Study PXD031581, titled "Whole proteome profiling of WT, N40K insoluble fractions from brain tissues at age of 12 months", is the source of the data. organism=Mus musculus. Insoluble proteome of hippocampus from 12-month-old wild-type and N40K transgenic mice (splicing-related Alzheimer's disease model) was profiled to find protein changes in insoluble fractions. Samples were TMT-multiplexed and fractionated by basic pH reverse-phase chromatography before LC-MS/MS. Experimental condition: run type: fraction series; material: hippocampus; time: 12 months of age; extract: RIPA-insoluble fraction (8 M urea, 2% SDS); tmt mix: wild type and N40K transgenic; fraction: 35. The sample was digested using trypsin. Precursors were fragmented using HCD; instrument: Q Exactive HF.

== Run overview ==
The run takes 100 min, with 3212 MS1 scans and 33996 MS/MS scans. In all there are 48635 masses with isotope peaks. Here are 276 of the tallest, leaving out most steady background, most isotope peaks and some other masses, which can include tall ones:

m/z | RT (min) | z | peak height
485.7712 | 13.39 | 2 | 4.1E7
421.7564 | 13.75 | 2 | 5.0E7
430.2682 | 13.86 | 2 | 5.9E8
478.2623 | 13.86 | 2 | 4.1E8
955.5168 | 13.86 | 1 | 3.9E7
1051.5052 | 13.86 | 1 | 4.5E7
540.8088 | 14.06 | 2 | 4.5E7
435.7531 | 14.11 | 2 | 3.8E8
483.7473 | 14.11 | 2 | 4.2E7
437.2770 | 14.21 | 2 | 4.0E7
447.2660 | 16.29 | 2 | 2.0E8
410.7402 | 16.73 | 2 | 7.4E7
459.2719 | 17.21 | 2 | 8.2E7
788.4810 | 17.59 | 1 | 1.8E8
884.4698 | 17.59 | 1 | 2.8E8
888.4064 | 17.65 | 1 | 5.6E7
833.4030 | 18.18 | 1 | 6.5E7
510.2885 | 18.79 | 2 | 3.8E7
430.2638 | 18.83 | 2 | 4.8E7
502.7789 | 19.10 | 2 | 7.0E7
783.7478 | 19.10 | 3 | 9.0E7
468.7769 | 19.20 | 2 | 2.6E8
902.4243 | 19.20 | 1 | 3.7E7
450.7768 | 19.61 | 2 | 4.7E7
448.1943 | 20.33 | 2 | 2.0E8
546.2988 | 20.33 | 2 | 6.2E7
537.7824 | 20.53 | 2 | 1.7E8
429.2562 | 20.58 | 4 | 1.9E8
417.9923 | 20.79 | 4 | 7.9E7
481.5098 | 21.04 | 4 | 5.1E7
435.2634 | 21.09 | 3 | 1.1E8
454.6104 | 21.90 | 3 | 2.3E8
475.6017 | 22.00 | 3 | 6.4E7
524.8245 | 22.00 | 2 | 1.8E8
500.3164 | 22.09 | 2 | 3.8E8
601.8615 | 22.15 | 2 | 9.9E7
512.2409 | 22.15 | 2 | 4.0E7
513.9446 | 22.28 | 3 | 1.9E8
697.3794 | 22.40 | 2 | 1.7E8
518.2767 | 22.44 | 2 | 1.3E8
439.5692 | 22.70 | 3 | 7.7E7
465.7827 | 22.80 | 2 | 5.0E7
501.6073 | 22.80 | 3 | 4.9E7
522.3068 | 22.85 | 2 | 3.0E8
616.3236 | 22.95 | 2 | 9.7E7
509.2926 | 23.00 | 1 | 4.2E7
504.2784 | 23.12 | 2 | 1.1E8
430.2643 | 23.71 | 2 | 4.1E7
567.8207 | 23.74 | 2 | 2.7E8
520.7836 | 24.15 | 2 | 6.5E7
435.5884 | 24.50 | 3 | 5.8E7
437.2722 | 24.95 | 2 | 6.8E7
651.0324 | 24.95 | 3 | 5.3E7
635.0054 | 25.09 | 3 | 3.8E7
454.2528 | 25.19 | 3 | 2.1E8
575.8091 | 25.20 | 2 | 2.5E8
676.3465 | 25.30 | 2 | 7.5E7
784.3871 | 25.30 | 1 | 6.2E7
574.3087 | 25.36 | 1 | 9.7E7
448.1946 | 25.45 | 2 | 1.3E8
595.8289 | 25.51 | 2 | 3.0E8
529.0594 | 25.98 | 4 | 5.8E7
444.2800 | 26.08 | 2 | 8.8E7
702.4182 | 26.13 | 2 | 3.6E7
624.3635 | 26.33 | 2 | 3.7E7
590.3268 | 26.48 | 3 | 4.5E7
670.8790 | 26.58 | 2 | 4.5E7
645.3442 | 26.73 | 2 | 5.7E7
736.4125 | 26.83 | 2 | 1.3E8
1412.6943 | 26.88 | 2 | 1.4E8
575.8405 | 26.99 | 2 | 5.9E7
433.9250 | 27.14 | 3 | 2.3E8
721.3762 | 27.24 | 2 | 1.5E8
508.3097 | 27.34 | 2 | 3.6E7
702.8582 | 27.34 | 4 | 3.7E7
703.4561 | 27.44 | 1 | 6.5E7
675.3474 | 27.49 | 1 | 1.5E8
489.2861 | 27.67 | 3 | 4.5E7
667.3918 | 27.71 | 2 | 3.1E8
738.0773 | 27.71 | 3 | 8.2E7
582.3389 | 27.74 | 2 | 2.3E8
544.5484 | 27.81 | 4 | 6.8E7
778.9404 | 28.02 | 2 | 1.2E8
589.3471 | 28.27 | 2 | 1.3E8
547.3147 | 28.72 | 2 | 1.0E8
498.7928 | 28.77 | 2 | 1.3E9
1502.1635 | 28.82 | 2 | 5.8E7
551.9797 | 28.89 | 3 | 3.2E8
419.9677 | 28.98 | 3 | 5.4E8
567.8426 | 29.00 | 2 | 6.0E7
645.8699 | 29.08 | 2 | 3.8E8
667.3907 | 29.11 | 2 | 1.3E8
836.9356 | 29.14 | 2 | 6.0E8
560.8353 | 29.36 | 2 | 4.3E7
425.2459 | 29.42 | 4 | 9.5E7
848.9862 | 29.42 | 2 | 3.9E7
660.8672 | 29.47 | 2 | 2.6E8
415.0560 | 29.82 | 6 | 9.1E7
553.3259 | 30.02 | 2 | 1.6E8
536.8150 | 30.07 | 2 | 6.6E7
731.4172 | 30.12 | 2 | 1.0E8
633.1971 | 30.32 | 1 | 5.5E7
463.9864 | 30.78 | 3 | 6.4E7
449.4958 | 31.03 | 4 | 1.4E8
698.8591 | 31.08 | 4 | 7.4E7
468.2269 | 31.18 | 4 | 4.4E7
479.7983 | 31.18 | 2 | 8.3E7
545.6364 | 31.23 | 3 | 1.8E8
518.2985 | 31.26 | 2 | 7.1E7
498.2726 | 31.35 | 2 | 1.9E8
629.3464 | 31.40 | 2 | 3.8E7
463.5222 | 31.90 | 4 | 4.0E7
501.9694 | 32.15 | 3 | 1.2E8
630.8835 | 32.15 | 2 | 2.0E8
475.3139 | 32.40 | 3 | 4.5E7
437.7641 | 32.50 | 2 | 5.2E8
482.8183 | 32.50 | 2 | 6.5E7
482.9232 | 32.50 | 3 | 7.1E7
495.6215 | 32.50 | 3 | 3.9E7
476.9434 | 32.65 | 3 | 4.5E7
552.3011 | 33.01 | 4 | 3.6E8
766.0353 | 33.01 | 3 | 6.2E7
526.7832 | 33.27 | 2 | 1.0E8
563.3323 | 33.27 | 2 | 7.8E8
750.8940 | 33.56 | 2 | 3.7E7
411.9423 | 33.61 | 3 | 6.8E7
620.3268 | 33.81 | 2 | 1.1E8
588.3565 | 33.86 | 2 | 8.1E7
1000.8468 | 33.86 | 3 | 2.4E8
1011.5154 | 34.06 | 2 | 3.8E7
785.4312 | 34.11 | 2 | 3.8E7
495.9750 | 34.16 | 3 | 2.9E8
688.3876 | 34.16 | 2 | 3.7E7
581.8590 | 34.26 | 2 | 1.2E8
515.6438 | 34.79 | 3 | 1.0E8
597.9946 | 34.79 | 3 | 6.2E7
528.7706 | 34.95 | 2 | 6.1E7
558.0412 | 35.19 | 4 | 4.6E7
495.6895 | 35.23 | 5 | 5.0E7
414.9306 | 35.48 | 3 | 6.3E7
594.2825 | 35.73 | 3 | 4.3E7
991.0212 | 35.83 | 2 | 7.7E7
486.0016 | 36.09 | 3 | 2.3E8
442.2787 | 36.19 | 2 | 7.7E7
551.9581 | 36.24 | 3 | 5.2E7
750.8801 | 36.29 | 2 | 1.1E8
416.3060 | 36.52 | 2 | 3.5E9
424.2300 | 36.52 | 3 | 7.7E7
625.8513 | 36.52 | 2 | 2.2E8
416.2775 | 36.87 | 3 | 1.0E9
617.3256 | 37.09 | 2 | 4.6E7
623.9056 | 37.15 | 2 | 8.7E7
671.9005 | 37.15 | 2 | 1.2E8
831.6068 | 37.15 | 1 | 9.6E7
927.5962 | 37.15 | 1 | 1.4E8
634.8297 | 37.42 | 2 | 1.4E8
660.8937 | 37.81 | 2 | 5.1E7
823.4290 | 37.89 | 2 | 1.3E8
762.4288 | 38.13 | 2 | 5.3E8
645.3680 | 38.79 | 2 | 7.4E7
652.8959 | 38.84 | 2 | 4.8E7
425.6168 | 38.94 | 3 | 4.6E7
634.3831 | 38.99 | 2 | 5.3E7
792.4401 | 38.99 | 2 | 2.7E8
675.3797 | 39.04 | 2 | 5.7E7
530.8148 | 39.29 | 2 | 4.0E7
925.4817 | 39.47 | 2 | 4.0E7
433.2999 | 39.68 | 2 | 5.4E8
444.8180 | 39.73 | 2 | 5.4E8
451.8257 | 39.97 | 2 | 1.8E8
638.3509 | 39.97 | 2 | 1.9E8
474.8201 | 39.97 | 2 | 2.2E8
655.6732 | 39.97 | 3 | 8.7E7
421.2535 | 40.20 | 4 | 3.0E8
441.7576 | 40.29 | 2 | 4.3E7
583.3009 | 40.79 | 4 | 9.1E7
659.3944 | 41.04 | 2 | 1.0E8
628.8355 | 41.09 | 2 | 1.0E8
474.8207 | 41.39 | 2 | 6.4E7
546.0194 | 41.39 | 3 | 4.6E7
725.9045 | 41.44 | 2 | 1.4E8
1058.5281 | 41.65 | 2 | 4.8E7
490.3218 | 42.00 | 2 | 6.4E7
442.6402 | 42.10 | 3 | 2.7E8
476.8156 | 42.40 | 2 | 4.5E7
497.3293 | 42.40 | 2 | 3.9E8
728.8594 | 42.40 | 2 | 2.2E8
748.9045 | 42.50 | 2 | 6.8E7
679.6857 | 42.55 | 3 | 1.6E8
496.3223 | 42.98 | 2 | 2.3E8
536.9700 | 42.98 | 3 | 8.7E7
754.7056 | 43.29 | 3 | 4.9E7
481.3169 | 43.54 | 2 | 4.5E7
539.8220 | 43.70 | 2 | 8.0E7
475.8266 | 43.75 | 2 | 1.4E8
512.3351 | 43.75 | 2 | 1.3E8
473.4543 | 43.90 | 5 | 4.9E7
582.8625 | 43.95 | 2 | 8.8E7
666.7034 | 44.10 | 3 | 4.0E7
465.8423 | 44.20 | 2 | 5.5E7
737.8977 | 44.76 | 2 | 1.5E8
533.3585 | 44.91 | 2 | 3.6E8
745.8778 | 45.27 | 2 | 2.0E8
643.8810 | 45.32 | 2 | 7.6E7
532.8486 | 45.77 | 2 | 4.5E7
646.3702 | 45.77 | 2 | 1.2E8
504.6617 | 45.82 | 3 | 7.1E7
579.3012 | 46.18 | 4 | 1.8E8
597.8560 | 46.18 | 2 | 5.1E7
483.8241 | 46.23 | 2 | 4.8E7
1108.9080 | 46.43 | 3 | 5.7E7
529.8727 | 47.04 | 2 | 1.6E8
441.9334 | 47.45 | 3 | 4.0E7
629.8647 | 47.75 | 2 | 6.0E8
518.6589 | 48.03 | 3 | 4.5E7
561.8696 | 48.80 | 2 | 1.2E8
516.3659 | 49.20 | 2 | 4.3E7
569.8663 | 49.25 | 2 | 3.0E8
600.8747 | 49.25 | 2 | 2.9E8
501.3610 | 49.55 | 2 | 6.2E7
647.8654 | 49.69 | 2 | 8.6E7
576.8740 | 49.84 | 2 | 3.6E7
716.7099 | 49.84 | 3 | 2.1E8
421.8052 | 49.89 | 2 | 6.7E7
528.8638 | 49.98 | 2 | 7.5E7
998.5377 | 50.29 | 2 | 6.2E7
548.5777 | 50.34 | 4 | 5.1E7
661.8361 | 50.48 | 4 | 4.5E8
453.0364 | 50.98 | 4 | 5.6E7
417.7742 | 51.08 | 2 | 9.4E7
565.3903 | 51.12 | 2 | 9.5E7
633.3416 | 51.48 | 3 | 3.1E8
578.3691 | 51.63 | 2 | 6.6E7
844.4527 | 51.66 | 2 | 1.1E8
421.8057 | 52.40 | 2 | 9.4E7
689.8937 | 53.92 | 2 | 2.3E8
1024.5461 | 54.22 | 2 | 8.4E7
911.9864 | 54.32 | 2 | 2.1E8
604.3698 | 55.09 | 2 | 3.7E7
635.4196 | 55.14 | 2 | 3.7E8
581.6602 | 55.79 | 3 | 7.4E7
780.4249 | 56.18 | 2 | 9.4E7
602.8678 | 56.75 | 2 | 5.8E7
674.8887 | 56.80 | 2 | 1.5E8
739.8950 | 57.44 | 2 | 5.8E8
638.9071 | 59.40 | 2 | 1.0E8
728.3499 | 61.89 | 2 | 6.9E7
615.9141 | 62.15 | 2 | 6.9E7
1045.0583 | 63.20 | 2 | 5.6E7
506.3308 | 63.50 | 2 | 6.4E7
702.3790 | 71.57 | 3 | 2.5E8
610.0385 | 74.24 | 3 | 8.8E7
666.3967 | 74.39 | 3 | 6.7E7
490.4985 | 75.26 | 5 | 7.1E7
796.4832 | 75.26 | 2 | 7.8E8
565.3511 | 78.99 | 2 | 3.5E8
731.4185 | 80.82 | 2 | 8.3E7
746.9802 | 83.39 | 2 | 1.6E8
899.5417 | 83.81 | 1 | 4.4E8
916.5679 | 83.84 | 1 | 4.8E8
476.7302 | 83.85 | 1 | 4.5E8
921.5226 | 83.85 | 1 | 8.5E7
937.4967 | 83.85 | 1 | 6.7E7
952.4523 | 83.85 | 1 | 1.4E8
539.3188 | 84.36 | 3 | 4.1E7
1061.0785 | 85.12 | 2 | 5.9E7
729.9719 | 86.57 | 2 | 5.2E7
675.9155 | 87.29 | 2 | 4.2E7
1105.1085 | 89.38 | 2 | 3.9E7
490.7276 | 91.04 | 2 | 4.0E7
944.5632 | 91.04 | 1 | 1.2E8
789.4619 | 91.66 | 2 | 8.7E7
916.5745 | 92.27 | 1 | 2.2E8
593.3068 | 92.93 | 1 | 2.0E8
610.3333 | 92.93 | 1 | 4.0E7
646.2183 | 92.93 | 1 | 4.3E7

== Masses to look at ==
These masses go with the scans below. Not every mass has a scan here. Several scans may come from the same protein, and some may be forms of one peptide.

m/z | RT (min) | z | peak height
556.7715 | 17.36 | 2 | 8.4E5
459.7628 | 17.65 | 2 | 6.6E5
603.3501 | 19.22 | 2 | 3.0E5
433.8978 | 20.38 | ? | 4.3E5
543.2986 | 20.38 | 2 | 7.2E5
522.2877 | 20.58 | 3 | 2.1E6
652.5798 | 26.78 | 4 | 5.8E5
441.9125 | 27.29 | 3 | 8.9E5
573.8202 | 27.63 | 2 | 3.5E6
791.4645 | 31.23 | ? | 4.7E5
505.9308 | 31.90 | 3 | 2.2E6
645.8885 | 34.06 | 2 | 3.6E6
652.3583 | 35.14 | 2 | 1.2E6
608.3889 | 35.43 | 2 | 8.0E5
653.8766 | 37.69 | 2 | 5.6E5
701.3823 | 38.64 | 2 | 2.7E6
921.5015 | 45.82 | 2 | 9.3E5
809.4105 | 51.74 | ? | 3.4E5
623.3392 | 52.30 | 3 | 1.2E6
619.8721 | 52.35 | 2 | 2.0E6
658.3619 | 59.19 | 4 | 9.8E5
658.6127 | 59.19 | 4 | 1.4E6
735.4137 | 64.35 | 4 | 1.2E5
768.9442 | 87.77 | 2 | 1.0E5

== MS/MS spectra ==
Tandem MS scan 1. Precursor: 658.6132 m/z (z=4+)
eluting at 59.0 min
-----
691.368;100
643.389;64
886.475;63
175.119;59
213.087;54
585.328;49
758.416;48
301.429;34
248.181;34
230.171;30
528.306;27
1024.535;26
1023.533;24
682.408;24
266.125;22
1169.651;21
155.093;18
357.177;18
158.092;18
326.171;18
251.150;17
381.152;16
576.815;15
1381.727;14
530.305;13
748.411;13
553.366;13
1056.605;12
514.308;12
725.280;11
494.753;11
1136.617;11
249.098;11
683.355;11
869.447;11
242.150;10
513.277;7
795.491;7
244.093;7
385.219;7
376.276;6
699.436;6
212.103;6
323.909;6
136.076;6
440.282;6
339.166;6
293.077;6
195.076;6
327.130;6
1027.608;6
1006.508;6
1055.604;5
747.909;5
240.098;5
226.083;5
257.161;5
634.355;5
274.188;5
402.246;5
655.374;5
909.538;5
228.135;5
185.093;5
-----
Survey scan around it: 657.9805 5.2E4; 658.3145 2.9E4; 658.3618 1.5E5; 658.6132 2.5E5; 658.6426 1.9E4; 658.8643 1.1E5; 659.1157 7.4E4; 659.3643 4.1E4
ID: [+229.1629]-ARLELNENPDILHQDIQQVR isolated at M+1
Estimated confidence: 0.99
Source protein: Clavesin-1 (Clvs1, Q9D4C9)
Ions assigned: 691.368: b(10)(2+); 643.389: y(5); 886.475: y(7); 175.119: y(1); 213.087: internal-PD; 585.328: b(8)(2+); 758.416: y(6); 230.171: cleaved tag; 528.306: b(7)(2+); 1024.535: y(8) iso1; 1023.533: y(8); 682.408: b(4)-17; 266.125: internal-HQ; 1169.651: b(8); 357.177: internal-ELN; 158.092: y(1)-17; 326.171: internal-PDI; 251.150: internal-LH; 381.152: internal-HQD; 576.815: b(8)-17(2+); 1381.727: b(10); 530.305: y(4); 748.411: b(11)(2+) iso1; 553.366: b(3)-17; 1056.605: b(7) iso1; 1136.617: y(9); 869.447: y(7)-17; 242.150: internal-IQ; 513.277: y(4)-17; 795.491: b(5)-17; 244.093: internal-NE; 385.219: y(3)-17; 699.436: b(4); 212.103: internal-NP; 440.282: b(2)-17; 339.166: internal-ELN-18; 327.130: internal-NPD; 1027.608: a(7); 1006.508: y(8)-17; 1055.604: b(7); 747.909: b(11)(2+); 226.083: internal-NE-18; 257.161: y(2)-17; 274.188: y(2); 402.246: y(3); 909.538: b(6)-17; 228.135: internal-LN; 185.093: internal-PD-28

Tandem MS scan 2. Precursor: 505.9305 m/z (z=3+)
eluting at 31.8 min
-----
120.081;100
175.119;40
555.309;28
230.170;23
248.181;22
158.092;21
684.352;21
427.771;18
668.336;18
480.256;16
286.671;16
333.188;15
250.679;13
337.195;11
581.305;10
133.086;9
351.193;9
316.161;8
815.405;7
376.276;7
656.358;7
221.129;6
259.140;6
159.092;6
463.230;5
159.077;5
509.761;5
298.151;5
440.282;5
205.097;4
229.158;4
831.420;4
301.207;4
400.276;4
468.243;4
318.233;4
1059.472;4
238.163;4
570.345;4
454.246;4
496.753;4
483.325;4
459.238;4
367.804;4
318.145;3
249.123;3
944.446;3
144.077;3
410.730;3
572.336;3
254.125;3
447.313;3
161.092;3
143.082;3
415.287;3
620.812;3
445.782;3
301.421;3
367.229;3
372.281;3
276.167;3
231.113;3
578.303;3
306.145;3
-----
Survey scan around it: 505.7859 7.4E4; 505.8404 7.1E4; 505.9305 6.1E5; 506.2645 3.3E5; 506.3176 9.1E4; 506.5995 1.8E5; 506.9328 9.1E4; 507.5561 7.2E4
ID: [+229.1629]-ARDEFSTFGTR
Estimated confidence: 0.99
Source protein: Calcium homeostasis endoplasmic reticulum protein (Cherp, Q8CGZ0)
Ions assigned: 120.081: immonium F; 175.119: y(1); 555.309: b(3)-17; 230.170: cleaved tag; 158.092: y(1)-17; 684.352: b(4)-17; 668.336: y(6); 480.256: y(4); 286.671: b(3)(2+); 333.188: y(3); 581.305: y(5); 351.193: b(4)(2+); 316.161: y(3)-17; 815.405: y(7); 221.129: internal-TF-28; 259.140: y(2)-17; 463.230: y(4)-17; 159.077: internal-GT; 509.761: b(7)-18(2+); 440.282: b(2)-17; 205.097: internal-FG; 229.158: b(2)(2+); 831.420: b(5)-17; 301.207: b(1); 468.243: b(6)(2+); 1059.472: y(9); 459.238: b(6)-18(2+); 249.123: internal-TF; 944.446: y(8); 572.336: b(3); 620.812: b(9)(2+); 276.167: y(2); 231.113: internal-TF-18; 306.145: internal-TFG

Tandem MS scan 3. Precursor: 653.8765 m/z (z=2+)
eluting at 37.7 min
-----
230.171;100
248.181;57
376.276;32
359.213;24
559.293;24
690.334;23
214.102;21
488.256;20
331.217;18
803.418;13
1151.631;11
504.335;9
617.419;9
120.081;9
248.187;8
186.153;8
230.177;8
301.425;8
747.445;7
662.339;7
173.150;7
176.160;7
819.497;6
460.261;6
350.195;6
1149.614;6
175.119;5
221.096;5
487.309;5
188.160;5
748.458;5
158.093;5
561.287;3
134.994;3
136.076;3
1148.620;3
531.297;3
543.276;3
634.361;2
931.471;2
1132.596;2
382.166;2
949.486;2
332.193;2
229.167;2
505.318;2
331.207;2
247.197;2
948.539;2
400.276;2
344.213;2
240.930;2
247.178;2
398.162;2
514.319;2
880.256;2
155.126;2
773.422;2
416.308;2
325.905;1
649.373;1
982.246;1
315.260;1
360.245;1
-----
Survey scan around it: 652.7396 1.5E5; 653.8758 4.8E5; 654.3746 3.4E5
ID: [+229.1629]-EEAMLQK[+229.1629]
Estimated confidence: 0.99
Source protein: Centriolin (Cntrl, A2AL36)
Ions assigned: 230.171: cleaved tag; 376.276: y(1); 359.213: b(1); 559.293: b(3); 690.334: b(4); 488.256: b(2); 331.217: a(1); 803.418: b(5); 504.335: y(2); 617.419: y(3); 662.339: a(4); 819.497: y(5); 460.261: a(2); 487.309: y(2)-17; 748.458: y(4); 531.297: a(3); 931.471: b(6); 948.539: y(6)

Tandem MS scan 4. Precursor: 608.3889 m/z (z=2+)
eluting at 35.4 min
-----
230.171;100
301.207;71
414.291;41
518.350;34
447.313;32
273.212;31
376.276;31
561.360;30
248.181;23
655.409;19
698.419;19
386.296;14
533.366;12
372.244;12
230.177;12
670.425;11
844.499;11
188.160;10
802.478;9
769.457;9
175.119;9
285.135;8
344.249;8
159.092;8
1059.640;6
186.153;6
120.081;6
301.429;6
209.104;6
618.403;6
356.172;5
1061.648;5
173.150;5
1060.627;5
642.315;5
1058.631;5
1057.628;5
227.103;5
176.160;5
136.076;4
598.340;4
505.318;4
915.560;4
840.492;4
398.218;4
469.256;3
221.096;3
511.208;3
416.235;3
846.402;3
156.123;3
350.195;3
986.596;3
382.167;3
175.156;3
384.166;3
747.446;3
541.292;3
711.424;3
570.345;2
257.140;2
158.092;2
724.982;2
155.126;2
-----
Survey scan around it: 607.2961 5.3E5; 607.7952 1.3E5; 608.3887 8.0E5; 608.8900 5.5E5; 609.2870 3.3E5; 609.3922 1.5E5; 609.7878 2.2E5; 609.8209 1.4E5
ID: [+229.1629]-ALFHAAK[+229.1629]
Estimated confidence: 0.90
Source protein: Gamma-soluble NSF attachment protein (Napg, Q9CWZ7)
Ions assigned: 230.171: cleaved tag; 301.207: b(1); 414.291: b(2); 518.350: y(3); 447.313: y(2); 273.212: a(1); 376.276: y(1); 561.360: b(3); 655.409: y(4); 698.419: b(4); 386.296: a(2); 533.366: a(3); 670.425: a(4); 802.478: y(5); 769.457: b(5); 285.135: internal-FH; 120.081: immonium F; 209.104: internal-HA; 356.172: internal-FHA; 915.560: y(6); 840.492: b(6); 398.218: internal-LFH; 469.256: internal-LFHA; 257.140: internal-FH-28

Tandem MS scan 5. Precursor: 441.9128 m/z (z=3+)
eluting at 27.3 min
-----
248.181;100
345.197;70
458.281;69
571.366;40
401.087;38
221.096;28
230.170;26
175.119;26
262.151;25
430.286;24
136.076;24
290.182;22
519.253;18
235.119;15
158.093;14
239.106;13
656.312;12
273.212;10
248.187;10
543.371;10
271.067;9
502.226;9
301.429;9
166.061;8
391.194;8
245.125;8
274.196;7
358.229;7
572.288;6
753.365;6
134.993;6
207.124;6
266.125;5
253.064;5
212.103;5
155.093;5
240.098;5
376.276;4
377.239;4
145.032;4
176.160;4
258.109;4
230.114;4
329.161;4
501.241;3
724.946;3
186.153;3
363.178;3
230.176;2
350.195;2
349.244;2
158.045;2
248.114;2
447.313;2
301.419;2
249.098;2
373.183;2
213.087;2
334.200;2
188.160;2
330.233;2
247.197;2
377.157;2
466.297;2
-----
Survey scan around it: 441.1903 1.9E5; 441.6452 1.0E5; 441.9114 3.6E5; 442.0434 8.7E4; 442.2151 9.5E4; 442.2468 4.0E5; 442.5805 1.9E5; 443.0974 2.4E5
ID: [+229.1629]-DLLPHQESR
Estimated confidence: 0.99
Source protein: Activating signal cointegrator 1 (Trip4, Q9QXN3)
Ions assigned: 345.197: b(1); 458.281: b(2); 571.366: b(3); 230.170: cleaved tag; 175.119: y(1); 262.151: y(2); 430.286: a(2); 519.253: y(4); 235.119: internal-PH; 158.093: y(1)-17; 656.312: y(5); 543.371: a(3); 502.226: y(4)-17; 391.194: y(3); 245.125: y(2)-17; 753.365: y(6); 207.124: internal-PH-28; 266.125: internal-HQ; 240.098: internal-QE-18; 258.109: internal-QE; 230.114: internal-QE-28; 501.241: y(4)-18; 363.178: internal-PHQ; 373.183: y(3)-18

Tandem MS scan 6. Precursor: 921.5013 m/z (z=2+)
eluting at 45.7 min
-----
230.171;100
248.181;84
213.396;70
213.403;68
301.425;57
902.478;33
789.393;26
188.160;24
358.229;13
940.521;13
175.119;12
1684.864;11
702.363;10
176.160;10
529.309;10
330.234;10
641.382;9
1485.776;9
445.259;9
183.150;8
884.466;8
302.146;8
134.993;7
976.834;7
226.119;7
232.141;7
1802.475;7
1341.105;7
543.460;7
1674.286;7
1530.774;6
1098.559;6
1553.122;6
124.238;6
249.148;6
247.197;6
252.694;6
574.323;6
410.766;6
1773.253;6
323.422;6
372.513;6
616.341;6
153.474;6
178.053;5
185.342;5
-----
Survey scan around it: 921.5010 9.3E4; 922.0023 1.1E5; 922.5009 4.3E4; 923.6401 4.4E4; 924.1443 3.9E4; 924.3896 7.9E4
ID: [+229.1629]-QSQESLPGAVSPLSGR
Estimated confidence: 0.99
Source protein: Ankyrin repeat domain 34A (Ankrd34a, B2RW11)
Ions assigned: 230.171: cleaved tag; 902.478: b(6); 789.393: b(5); 358.229: b(1); 940.521: y(10); 175.119: y(1); 702.363: b(4); 529.309: y(5); 330.234: a(1); 445.259: b(2); 884.466: b(6)-18; 302.146: y(3)-17; 226.119: internal-PGA; 232.141: y(2); 616.341: y(6)

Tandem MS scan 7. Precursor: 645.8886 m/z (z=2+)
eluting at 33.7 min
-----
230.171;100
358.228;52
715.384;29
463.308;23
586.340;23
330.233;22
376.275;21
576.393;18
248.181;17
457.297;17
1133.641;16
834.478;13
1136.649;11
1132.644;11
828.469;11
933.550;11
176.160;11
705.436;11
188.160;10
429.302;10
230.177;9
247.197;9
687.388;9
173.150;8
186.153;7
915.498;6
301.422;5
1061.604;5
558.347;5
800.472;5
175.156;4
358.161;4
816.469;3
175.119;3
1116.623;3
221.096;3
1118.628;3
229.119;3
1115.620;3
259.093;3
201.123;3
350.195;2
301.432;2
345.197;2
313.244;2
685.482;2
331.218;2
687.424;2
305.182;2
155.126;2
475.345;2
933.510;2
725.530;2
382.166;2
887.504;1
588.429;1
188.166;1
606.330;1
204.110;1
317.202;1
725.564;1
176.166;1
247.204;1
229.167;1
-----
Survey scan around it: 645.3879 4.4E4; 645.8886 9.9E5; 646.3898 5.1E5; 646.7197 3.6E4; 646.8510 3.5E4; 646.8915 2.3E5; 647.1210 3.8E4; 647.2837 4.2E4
ID: [+229.1629]-QVEELSK[+229.1629]
Estimated confidence: 0.99
Source protein: Nuclear mitotic apparatus protein 1 (Numa1, E9Q7G0) (or a close relative)
Ions assigned: 230.171: cleaved tag; 358.228: b(1); 715.384: b(4); 463.308: y(2); 586.340: b(3); 330.233: a(1); 376.275: y(1); 576.393: y(3); 457.297: b(2); 834.478: y(5); 828.469: b(5); 933.550: y(6); 705.436: y(4); 429.302: a(2); 687.388: a(4); 915.498: b(6); 558.347: a(3); 800.472: a(5); 358.161: internal-VEE; 816.469: y(5)-18; 229.119: internal-VE; 259.093: internal-EE; 201.123: internal-LS; 687.424: y(4)-18; 887.504: a(6)

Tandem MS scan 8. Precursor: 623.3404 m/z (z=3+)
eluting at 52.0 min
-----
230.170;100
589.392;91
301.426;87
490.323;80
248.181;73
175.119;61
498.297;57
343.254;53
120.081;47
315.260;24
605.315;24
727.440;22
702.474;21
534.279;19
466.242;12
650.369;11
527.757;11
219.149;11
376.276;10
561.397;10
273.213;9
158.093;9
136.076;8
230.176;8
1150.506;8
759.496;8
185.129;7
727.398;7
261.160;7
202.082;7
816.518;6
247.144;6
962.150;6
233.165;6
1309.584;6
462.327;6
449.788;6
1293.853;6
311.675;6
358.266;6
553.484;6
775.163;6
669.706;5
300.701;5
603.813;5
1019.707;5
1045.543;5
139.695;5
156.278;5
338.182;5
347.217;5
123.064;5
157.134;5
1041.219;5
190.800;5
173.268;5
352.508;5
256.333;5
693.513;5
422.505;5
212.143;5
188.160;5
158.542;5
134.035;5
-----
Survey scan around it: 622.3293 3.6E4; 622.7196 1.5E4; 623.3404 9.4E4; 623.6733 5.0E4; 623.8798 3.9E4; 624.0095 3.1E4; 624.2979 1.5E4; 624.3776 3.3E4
ID: [+229.1629]-LFVIGGSNNDAGYRR
Estimated confidence: 0.99
Source protein: Kelch-like protein 22 (Klhl22, Q99JN2)
Ions assigned: 230.170: cleaved tag; 589.392: b(3); 490.323: b(2); 175.119: y(1); 343.254: b(1); 120.081: immonium F; 315.260: a(1); 605.315: y(5)-17; 702.474: b(4); 534.279: y(4)-17; 219.149: internal-FV-28; 561.397: a(3); 158.093: y(1)-17; 136.076: immonium Y; 759.496: b(5); 202.082: internal-SN; 816.518: b(6); 247.144: internal-FV; 462.327: a(2); 311.675: y(5)(2+)

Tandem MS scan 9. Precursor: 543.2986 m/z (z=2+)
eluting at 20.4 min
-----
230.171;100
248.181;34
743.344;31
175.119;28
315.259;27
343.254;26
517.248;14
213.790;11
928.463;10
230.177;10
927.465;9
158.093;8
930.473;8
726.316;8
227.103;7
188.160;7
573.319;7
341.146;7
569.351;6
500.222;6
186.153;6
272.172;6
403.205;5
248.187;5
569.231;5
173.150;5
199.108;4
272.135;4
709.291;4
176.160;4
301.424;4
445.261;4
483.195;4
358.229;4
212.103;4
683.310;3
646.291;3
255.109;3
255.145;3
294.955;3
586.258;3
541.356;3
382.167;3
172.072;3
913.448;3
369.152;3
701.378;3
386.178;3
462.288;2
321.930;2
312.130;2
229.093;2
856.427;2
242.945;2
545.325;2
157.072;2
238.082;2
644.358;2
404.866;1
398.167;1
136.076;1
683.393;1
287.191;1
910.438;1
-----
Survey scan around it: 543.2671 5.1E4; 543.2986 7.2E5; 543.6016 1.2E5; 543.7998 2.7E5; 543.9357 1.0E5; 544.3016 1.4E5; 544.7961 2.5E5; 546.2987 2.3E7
ID: [+229.1629]-LPENGGNR
Estimated confidence: 0.99
Source protein: Receptor-type tyrosine-protein phosphatase-like N (Ptprn, Q60673)
Ions assigned: 230.171: cleaved tag; 743.344: y(7); 175.119: y(1); 315.259: a(1); 343.254: b(1); 517.248: y(5); 158.093: y(1)-17; 726.316: y(7)-17; 341.146: internal-PEN; 569.351: b(3); 500.222: y(5)-17; 403.205: y(4); 569.231: internal-PENGGN; 272.135: y(2)-17; 646.291: y(6); 541.356: a(3); 386.178: y(4)-17; 229.093: internal-NGG; 398.167: internal-PENG; 683.393: b(4)

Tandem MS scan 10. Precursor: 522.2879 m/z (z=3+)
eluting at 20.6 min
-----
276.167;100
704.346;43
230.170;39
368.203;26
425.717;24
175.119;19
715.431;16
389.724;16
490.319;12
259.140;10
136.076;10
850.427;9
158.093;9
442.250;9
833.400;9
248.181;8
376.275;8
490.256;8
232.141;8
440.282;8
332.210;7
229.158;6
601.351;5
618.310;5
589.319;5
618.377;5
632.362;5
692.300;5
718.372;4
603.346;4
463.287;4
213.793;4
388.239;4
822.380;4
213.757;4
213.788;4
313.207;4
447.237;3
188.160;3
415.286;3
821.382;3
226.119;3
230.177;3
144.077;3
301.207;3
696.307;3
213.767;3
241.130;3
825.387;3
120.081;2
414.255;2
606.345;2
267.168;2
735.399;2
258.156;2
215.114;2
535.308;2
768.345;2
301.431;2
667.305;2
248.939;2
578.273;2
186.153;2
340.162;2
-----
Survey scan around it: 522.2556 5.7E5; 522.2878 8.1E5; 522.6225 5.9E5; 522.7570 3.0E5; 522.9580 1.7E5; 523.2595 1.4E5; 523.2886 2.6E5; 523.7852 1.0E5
ID: [+229.1629]-ARYDDPQNK[+229.1629]
Estimated confidence: 0.99
Source protein: Ankyrin repeat domain 34A (Ankrd34a, B2RW11)
Ions assigned: 230.170: cleaved tag; 368.203: b(4)(2+); 425.717: b(5)(2+); 715.431: y(4); 490.319: y(2); 136.076: immonium Y; 850.427: b(5); 833.400: b(5)-17; 376.275: y(1); 440.282: b(2)-17; 229.158: b(2)(2+); 601.351: y(3)-17; 618.377: y(3); 718.372: b(4)-17; 603.346: b(3)-17; 301.207: b(1); 735.399: b(4); 340.162: internal-PQN

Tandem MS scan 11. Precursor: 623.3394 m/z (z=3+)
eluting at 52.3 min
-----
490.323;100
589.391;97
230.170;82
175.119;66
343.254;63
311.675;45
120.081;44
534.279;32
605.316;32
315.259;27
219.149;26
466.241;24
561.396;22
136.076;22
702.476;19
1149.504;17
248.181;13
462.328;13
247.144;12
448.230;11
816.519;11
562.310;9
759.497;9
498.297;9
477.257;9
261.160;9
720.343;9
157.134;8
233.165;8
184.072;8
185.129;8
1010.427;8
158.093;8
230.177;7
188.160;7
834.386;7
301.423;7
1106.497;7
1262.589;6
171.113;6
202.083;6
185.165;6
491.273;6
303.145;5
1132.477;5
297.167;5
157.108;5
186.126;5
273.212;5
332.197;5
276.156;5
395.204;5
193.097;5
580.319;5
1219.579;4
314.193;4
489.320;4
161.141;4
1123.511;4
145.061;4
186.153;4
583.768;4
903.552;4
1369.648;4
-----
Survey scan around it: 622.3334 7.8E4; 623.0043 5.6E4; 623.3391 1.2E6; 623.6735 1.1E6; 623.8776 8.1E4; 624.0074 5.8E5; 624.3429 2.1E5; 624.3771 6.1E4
The same precursor as scan 8 and at about the same time. The peaks in common include scan 8's b(1), b(2), b(3), b(4), b(5), b(6), y(1) and y(5)(2+).
ID: [+229.1629]-LFVIGGSNNDAGYRR
Estimated confidence: 0.99
Source protein: Kelch-like protein 22 (Klhl22, Q99JN2)
Ions assigned: 490.323: b(2); 589.391: b(3); 230.170: cleaved tag; 175.119: y(1); 343.254: b(1); 311.675: y(5)(2+); 120.081: immonium F; 534.279: y(4)-17; 605.316: y(5)-17; 315.259: a(1); 219.149: internal-FV-28; 561.396: a(3); 136.076: immonium Y; 702.476: b(4); 1149.504: y(11)-17; 462.328: a(2); 247.144: internal-FV; 448.230: internal-AGYR; 816.519: b(6); 759.497: b(5); 477.257: y(3)-17; 720.343: y(6)-17; 184.072: internal-SN-18; 158.093: y(1)-17; 834.386: y(7)-17; 1262.589: y(12)-17; 171.113: internal-IG; 202.083: internal-SN; 157.108: y(1)-18; 276.156: y(4)(2+); 314.193: y(2)-17; 145.061: internal-GS; 583.768: y(11)(2+); 903.552: b(7)

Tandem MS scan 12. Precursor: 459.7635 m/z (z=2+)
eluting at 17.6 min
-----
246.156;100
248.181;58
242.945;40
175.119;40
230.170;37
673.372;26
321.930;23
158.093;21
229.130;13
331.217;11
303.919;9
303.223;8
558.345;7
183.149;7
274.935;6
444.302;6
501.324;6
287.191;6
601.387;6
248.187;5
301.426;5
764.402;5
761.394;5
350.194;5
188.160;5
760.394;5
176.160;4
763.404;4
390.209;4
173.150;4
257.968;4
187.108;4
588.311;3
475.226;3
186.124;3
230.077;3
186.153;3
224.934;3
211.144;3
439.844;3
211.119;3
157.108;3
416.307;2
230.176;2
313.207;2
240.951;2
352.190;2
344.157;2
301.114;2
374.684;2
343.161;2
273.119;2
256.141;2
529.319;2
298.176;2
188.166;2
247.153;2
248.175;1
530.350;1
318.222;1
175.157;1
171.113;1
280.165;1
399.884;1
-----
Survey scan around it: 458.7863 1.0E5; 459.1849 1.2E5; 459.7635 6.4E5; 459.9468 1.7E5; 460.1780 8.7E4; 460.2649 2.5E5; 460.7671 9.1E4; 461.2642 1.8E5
ID: [+229.1629]-TLGGDAR
Estimated confidence: 0.99
Source protein: Ubiquitin carboxyl-terminal hydrolase 10 (Usp10, P52479)
Ions assigned: 246.156: y(2); 175.119: y(1); 230.170: cleaved tag; 673.372: b(5); 158.093: y(1)-17; 229.130: y(2)-17; 331.217: b(1); 303.223: a(1); 558.345: b(4); 444.302: b(2); 501.324: b(3); 588.311: y(6); 475.226: y(5); 230.077: internal-GGD; 157.108: y(1)-18; 416.307: a(2); 344.157: y(3)-17; 301.114: internal-GGDA; 343.161: internal-LGGD; 530.350: a(4); 171.113: internal-LG

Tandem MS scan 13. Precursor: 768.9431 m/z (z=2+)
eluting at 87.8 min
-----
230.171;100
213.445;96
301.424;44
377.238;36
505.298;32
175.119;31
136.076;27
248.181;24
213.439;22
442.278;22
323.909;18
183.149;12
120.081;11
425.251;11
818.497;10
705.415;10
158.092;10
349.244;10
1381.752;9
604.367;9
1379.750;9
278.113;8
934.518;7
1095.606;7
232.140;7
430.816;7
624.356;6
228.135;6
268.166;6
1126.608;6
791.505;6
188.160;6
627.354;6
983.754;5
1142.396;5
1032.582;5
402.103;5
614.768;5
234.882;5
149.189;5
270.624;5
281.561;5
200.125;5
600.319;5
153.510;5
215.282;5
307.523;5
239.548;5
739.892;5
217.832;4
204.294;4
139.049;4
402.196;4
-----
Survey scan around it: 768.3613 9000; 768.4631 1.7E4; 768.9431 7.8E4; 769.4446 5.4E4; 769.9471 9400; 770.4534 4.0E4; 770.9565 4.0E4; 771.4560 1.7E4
ID: [+229.1629]-FQVTLYNPLGR
Estimated confidence: 0.99
Source protein: Lysosomal alpha-mannosidase (Man2b1, O09159)
Ions assigned: 230.171: cleaved tag; 377.238: b(1); 505.298: b(2); 175.119: y(1); 136.076: immonium Y; 442.278: y(4); 120.081: immonium F; 425.251: y(4)-17; 818.497: b(5); 705.415: b(4); 158.092: y(1)-17; 349.244: a(1); 604.367: b(3); 1095.606: b(7); 232.140: y(2); 268.166: internal-PLG; 1032.582: y(9)

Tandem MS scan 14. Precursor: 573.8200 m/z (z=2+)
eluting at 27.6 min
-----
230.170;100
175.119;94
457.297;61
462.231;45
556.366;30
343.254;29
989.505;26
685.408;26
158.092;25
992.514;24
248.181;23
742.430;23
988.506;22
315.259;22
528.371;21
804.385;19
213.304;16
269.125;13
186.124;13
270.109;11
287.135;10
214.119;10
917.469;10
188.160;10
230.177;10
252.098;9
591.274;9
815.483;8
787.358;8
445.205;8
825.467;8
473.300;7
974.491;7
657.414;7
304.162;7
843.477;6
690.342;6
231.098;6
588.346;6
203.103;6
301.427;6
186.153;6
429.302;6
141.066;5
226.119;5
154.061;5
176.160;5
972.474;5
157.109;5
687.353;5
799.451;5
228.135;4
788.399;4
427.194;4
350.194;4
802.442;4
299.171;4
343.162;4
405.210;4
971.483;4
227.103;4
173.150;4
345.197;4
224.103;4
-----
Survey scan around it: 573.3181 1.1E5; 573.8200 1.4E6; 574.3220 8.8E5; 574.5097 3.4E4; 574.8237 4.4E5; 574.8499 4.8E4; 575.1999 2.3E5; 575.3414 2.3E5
ID: [+229.1629]-LNVEGTER
Estimated confidence: 0.99
Source protein: Disintegrin and metalloproteinase domain-containing protein 11 (Adam11, Q9R1V4)
Ions assigned: 230.170: cleaved tag; 175.119: y(1); 457.297: b(2); 462.231: y(4); 556.366: b(3); 343.254: b(1); 685.408: b(4); 158.092: y(1)-17; 742.430: b(5); 315.259: a(1); 528.371: a(3); 804.385: y(7); 186.124: internal-NV-28; 287.135: y(2)-17; 214.119: internal-NV; 591.274: y(5); 815.483: a(6); 787.358: y(7)-17; 445.205: y(4)-17; 825.467: b(6)-18; 657.414: a(4); 304.162: y(2); 843.477: b(6); 690.342: y(6); 231.098: internal-TE; 203.103: internal-TE-28; 429.302: a(2); 157.109: y(1)-18; 343.162: internal-NVE; 405.210: y(3)

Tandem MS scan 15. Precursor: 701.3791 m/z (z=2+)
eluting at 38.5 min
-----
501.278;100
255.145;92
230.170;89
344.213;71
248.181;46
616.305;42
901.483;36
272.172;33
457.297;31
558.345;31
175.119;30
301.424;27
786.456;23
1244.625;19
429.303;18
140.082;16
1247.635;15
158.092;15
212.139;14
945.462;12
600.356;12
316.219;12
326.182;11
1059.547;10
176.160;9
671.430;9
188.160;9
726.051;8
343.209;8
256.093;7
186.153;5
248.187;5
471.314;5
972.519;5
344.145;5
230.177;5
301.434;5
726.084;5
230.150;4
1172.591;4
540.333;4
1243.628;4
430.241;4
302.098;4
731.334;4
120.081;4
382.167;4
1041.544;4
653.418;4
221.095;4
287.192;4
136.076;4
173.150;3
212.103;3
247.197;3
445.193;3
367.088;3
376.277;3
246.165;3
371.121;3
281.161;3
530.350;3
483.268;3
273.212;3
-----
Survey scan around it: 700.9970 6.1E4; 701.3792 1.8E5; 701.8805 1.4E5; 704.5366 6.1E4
ID: [+229.1629]-NITLDDASAPR
Estimated confidence: 0.99
Source protein: Cold shock domain-containing protein E1 (Csde1, Q91W50)
Ions assigned: 501.278: y(5); 255.145: y(2)-17; 230.170: cleaved tag; 344.213: b(1); 616.305: y(6); 901.483: b(6); 272.172: y(2); 457.297: b(2); 558.345: b(3); 175.119: y(1); 786.456: b(5); 429.303: a(2); 158.092: y(1)-17; 945.462: y(9); 316.219: a(1); 326.182: y(3)-17; 1059.547: b(8); 671.430: b(4); 343.209: y(3); 972.519: b(7); 344.145: internal-LDD; 540.333: b(3)-18; 430.241: y(4); 302.098: internal-DDA; 731.334: y(7); 1041.544: b(8)-18; 653.418: b(4)-18; 445.193: internal-TLDD; 530.350: a(3); 483.268: y(5)-18

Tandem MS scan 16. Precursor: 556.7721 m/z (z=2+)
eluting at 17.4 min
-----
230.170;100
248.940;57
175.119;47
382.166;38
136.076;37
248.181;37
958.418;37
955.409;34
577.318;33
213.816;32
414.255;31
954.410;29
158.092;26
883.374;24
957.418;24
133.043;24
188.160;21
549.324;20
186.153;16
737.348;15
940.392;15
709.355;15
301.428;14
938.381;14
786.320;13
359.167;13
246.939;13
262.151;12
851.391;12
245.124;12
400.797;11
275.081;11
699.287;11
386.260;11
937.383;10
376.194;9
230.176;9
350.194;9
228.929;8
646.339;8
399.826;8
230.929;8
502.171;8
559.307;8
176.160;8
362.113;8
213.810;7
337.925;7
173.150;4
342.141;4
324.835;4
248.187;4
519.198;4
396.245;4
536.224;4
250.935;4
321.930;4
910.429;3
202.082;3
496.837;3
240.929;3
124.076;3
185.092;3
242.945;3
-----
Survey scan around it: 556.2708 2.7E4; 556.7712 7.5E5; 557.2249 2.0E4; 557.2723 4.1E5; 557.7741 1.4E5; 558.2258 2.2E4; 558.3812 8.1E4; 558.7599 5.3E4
ID: [+229.1629]-PSYC[+57.0215]NSR
Estimated confidence: 0.99
Source protein: Prolow-density lipoprotein receptor-related protein 1 (Lrp1, Q91ZX7)
Ions assigned: 230.170: cleaved tag; 175.119: y(1); 136.076: immonium Y; 577.318: b(3); 414.255: b(2); 158.092: y(1)-17; 133.043: immonium C(cam); 549.324: a(3); 737.348: b(4); 709.355: a(4); 786.320: y(6); 359.167: y(3)-17; 262.151: y(2); 851.391: b(5); 245.124: y(2)-17; 699.287: y(5); 386.260: a(2); 376.194: y(3); 559.307: b(3)-18; 362.113: internal-C[+57.0215]NS; 519.198: y(4)-17; 396.245: b(2)-18; 536.224: y(4)

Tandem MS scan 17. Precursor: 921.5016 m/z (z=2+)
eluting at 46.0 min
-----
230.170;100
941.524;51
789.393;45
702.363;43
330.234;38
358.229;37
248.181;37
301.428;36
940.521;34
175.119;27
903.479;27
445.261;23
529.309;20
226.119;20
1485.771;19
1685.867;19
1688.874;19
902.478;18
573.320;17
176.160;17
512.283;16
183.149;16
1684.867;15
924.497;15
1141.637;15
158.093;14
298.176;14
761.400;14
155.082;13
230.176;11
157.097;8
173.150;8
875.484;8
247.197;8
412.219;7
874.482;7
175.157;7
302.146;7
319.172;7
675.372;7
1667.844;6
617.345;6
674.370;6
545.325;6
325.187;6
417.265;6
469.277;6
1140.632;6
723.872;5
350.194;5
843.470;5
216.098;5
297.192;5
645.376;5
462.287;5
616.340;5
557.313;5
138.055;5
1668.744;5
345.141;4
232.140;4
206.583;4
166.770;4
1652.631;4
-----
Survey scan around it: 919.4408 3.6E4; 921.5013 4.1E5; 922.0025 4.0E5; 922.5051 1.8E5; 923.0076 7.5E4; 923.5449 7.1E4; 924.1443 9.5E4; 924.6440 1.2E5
Same precursor as scan 6 and at about the same time. The peaks in common include scan 6's b(4), b(5), b(6), y(1), y(2), y(5), y(6) and y(10).
ID: [+229.1629]-QSQESLPGAVSPLSGR
Estimated confidence: 0.99
Source protein: Ankyrin repeat domain 34A (Ankrd34a, B2RW11)
Ions assigned: 230.170: cleaved tag; 789.393: b(5); 702.363: b(4); 330.234: a(1); 358.229: b(1); 940.521: y(10); 175.119: y(1); 445.261: b(2); 529.309: y(5); 226.119: internal-PGA; 902.478: b(6); 573.320: b(3); 512.283: y(5)-17; 158.093: y(1)-17; 298.176: internal-SLP; 761.400: a(5); 875.484: a(6) iso1; 412.219: internal-PGAVS; 874.482: a(6); 302.146: y(3)-17; 319.172: y(3); 674.370: a(4); 545.325: a(3); 325.187: internal-PGAV; 417.265: a(2); 1140.632: y(12); 843.470: y(9); 616.340: y(6); 345.141: internal-SQE; 232.140: y(2)

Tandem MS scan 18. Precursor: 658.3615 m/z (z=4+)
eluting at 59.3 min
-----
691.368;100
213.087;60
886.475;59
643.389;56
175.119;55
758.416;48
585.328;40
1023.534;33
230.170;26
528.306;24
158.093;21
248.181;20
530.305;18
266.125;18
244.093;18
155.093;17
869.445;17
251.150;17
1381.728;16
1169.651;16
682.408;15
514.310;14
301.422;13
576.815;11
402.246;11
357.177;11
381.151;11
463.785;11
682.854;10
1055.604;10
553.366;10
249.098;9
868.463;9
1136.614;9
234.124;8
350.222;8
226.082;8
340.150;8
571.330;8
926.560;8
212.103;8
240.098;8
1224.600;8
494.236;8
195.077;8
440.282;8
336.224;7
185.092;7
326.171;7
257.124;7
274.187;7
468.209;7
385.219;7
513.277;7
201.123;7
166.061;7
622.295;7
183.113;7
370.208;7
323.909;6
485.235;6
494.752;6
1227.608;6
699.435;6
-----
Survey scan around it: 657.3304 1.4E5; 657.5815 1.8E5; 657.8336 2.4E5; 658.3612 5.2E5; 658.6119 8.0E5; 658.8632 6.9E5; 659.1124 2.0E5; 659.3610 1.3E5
ID: [+229.1629]-ARLELNENPDILHQDIQQVR
Estimated confidence: 0.99
Source protein: Clavesin-1 (Clvs1, Q9D4C9)
Ions assigned: 691.368: b(10)(2+); 213.087: internal-PD; 886.475: y(7); 643.389: y(5); 175.119: y(1); 758.416: y(6); 585.328: b(8)(2+); 1023.534: y(8); 230.170: cleaved tag; 528.306: b(7)(2+); 158.093: y(1)-17; 530.305: y(4); 266.125: internal-HQ; 244.093: internal-NE; 869.445: y(7)-17; 251.150: internal-LH; 1381.728: b(10); 1169.651: b(8); 682.408: b(4)-17; 576.815: b(8)-17(2+); 402.246: y(3); 357.177: internal-ELN; 381.151: internal-HQD; 463.785: b(6)(2+); 1055.604: b(7); 553.366: b(3)-17; 868.463: y(7)-18; 1136.614: y(9); 350.222: b(4)(2+); 226.082: internal-NE-18; 926.560: b(6); 212.103: internal-NP; 494.236: internal-LHQD; 440.282: b(2)-17; 185.092: internal-PD-28; 326.171: internal-PDI; 257.124: internal-QQ; 274.187: y(2); 385.219: y(3)-17; 513.277: y(4)-17; 370.208: internal-IQQ; 485.235: internal-QDIQ; 699.435: b(4)

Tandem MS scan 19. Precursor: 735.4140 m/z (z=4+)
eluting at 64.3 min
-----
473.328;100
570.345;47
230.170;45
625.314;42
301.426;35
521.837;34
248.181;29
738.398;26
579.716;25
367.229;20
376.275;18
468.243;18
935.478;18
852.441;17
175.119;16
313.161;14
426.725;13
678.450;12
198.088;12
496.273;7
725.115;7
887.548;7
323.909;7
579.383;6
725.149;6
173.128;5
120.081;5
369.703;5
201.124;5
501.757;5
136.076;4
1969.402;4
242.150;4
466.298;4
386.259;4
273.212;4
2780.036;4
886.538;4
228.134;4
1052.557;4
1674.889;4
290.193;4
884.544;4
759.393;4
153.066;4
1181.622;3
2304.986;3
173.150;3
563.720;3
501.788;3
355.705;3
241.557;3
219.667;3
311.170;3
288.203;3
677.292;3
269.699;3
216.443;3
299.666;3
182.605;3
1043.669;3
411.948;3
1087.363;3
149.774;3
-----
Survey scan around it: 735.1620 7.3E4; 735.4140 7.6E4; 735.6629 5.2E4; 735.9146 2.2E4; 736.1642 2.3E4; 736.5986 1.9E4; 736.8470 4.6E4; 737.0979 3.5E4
ID: [+229.1629]-HEEINTVQLATDSLDPK[+229.1629]DPK[+229.1629] isolated at M+1
Estimated confidence: 0.90
Source protein: Centriolin (Cntrl, A2AL36)
Ions assigned: 473.328: y(2); 570.345: y(3)-18; 230.170: cleaved tag; 625.314: b(3); 521.837: y(5)(2+); 738.398: b(4); 367.229: b(1); 376.275: y(1); 468.243: b(6)-18(2+); 935.478: b(6)-18; 852.441: b(5); 313.161: b(3)(2+); 426.725: b(5)(2+); 496.273: b(2); 173.128: internal-TV-28; 369.703: b(4)(2+); 201.124: internal-TV; 242.150: internal-QL; 228.134: internal-IN; 1052.557: b(7)

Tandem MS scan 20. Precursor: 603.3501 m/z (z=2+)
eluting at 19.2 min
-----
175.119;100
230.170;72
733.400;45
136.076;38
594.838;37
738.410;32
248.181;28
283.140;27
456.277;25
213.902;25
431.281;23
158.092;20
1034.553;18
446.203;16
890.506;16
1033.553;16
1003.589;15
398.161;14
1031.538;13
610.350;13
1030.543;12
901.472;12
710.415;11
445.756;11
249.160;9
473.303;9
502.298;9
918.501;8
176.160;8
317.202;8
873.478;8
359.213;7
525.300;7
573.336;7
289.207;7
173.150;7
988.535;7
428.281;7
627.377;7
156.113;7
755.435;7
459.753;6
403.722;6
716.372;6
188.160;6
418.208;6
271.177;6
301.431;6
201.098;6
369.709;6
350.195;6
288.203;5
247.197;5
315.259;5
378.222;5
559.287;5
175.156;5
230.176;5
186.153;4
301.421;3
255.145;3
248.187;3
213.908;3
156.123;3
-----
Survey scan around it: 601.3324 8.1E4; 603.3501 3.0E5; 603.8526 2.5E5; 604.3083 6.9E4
ID: [+229.1629]-SRPGQYIR
Estimated confidence: 0.99
Source protein: Na(+)/H(+) exchange regulatory cofactor NHE-RF2 (Nherf2, Q9JHL1)
Ions assigned: 175.119: y(1); 230.170: cleaved tag; 733.400: y(6); 136.076: immonium Y; 594.838: precursor-17(2+); 738.410: b(5)-17; 283.140: internal-PGQ; 456.277: b(2)-17; 158.092: y(1)-17; 446.203: internal-PGQY; 890.506: a(6); 610.350: b(4)-17; 901.472: b(6)-17; 473.303: b(2); 918.501: b(6); 317.202: b(1); 289.207: a(1); 627.377: b(4); 755.435: b(5); 459.753: b(6)(2+); 716.372: y(6)-17; 271.177: y(2)-17; 369.709: b(5)-17(2+); 288.203: y(2); 378.222: b(5)(2+); 559.287: internal-PGQYI

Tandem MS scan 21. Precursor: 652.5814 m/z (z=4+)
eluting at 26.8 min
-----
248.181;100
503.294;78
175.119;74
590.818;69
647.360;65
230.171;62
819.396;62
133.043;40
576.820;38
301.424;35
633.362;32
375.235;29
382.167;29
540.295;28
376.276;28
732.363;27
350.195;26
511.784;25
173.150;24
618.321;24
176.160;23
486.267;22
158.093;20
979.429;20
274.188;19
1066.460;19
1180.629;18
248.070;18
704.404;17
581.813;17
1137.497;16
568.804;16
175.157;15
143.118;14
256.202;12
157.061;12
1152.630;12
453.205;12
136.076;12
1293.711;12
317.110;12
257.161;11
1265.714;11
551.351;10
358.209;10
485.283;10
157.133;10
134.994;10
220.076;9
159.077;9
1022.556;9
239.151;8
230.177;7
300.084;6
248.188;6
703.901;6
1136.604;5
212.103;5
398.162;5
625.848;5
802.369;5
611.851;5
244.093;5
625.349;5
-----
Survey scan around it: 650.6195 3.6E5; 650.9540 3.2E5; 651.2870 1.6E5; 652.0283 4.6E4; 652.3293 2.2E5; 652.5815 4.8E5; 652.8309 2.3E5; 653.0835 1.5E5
ID: [+229.1629]-M[+15.9949]VRPNQDGTLIASC[+57.0215]SNDQTVR
Estimated confidence: 0.90
Source protein: Platelet-activating factor acetylhydrolase IB subunit beta (Pafah1b1, P63005)
Ions assigned: 503.294: y(4); 175.119: y(1); 230.171: cleaved tag; 819.396: y(7); 133.043: immonium C(cam); 375.235: y(3); 732.363: y(6); 618.321: y(5); 486.267: b(6)(2+); 158.093: y(1)-17; 979.429: y(8); 274.188: y(2); 1066.460: y(9); 1180.629: b(9)-64; 1137.497: y(10); 1293.711: b(10)-64; 317.110: internal-SND; 257.161: y(2)-17; 358.209: y(3)-17; 485.283: y(4)-18; 1022.556: b(7)-64; 802.369: y(7)-17

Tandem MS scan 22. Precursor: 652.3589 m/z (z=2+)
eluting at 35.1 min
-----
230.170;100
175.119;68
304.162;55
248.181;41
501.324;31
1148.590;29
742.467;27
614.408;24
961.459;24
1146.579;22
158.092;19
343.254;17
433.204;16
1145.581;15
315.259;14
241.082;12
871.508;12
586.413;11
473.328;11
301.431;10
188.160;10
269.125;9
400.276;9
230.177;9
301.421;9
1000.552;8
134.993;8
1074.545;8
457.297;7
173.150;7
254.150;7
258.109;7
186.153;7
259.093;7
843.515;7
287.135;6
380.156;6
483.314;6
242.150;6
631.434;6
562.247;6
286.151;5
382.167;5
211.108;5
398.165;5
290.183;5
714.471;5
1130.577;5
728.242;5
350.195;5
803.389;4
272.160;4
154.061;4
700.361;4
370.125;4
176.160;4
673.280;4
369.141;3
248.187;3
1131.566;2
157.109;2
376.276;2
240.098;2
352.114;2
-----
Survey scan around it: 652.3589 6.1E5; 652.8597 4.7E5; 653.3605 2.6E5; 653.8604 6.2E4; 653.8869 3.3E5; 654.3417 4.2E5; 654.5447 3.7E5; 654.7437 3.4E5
ID: [+229.1629]-LGTLQEEER
Estimated confidence: 0.99
Source protein: Centriolin (Cntrl, A2AL36)
Ions assigned: 230.170: cleaved tag; 175.119: y(1); 304.162: y(2); 501.324: b(3); 742.467: b(5); 614.408: b(4); 961.459: y(8); 158.092: y(1)-17; 343.254: b(1); 433.204: y(3); 315.259: a(1); 241.082: internal-EE-18; 871.508: b(6); 586.413: a(4); 473.328: a(3); 400.276: b(2); 1000.552: b(7); 254.150: internal-GTL-18; 258.109: internal-QE; 259.093: internal-EE; 843.515: a(6); 287.135: y(2)-17; 483.314: b(3)-18; 242.150: internal-LQ; 562.247: y(4); 286.151: y(2)-18; 714.471: a(5); 803.389: y(6); 272.160: internal-GTL; 673.280: y(5)-17; 157.109: y(1)-18; 240.098: internal-QE-18

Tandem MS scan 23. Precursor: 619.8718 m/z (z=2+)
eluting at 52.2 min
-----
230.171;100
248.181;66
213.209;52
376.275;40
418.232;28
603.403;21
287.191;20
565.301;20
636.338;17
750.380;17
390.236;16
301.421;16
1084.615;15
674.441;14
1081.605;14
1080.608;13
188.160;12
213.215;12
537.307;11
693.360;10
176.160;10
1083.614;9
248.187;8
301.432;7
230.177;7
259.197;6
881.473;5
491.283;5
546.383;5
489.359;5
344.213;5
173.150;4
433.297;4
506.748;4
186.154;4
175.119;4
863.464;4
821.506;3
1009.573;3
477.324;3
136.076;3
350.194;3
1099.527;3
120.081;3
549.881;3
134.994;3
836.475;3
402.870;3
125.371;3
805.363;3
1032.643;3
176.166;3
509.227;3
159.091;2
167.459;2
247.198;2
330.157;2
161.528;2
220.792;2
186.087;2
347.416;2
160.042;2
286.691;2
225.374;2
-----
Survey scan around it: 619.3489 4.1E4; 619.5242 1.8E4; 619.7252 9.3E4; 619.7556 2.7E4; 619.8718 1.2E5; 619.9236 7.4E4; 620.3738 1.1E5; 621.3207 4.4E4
ID: [+229.1629]-GMFAGGLK[+229.1629]
Estimated confidence: 0.99
Source protein: Kelch-like protein 22 (Klhl22, Q99JN2)
Ions assigned: 230.171: cleaved tag; 376.275: y(1); 418.232: b(2); 603.403: y(4); 287.191: b(1); 565.301: b(3); 636.338: b(4); 750.380: b(6); 390.236: a(2); 674.441: y(5); 537.307: a(3); 693.360: b(5); 259.197: a(1); 546.383: y(3); 489.359: y(2); 863.464: b(7); 821.506: y(6); 120.081: immonium F; 186.087: internal-AGG

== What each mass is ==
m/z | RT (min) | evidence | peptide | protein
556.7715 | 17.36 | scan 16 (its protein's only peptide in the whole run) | [+229.1629]-PSYC[+57.0215]NSR | Lrp1 (rests on one peptide)
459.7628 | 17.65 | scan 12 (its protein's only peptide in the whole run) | [+229.1629]-TLGGDAR | Usp10 (rests on one peptide)
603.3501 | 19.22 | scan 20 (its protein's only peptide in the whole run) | [+229.1629]-SRPGQYIR | Nherf2 (rests on one peptide)
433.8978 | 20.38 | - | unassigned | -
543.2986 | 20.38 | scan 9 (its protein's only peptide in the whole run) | [+229.1629]-LPENGGNR | Ptprn (rests on one peptide)
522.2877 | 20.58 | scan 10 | [+229.1629]-ARYDDPQNK[+229.1629] | Ankrd34a
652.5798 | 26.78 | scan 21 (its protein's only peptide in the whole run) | [+229.1629]-M[+15.9949]VRPNQDGTLIASC[+57.0215]SNDQTVR | Pafah1b1 (rests on one peptide)
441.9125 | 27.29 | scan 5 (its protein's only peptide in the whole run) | [+229.1629]-DLLPHQESR | Trip4 (rests on one peptide)
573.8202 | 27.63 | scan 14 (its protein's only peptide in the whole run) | [+229.1629]-LNVEGTER | Adam11 (rests on one peptide)
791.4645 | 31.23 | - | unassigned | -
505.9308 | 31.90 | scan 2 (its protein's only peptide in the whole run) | [+229.1629]-ARDEFSTFGTR | Cherp (rests on one peptide)
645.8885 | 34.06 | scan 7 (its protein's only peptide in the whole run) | [+229.1629]-QVEELSK[+229.1629] | Numa1 (or a close relative) (rests on one peptide)
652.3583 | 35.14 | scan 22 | [+229.1629]-LGTLQEEER | Cntrl
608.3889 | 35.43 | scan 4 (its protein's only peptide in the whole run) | [+229.1629]-ALFHAAK[+229.1629] | Napg (rests on one peptide)
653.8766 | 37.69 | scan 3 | [+229.1629]-EEAMLQK[+229.1629] | Cntrl
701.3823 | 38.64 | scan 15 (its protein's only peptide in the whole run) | [+229.1629]-NITLDDASAPR | Csde1 (rests on one peptide)
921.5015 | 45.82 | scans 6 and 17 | [+229.1629]-QSQESLPGAVSPLSGR | Ankrd34a
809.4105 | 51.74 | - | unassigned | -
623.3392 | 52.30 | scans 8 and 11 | [+229.1629]-LFVIGGSNNDAGYRR | Klhl22
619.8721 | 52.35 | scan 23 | [+229.1629]-GMFAGGLK[+229.1629] | Klhl22
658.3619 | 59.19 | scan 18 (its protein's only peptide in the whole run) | [+229.1629]-ARLELNENPDILHQDIQQVR | Clvs1 (rests on one peptide)
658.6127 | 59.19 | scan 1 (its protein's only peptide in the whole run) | [+229.1629]-ARLELNENPDILHQDIQQVR isolated at M+1 | Clvs1 (rests on one peptide)
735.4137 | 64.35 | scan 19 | [+229.1629]-HEEINTVQLATDSLDPK[+229.1629]DPK[+229.1629] isolated at M+1 | Cntrl
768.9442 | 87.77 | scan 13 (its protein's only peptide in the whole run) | [+229.1629]-FQVTLYNPLGR | Man2b1 (rests on one peptide)

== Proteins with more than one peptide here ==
- Scans 3, 19 and 22: 3 peptides of Centriolin (Cntrl, A2AL36). These scans cover residues 312-318, 531-550 and 2006-2014 of its 2334 residues.
- Scans 6, 10 and 17: 2 peptides of Ankyrin repeat domain 34A (Ankrd34a, B2RW11). These scans cover residues 48-56 and 381-396 of its 495 residues.
- Scans 8, 11 and 23: 2 peptides of Kelch-like protein 22 (Klhl22, Q99JN2). These scans cover residues 77-84 and 495-509 of its 634 residues.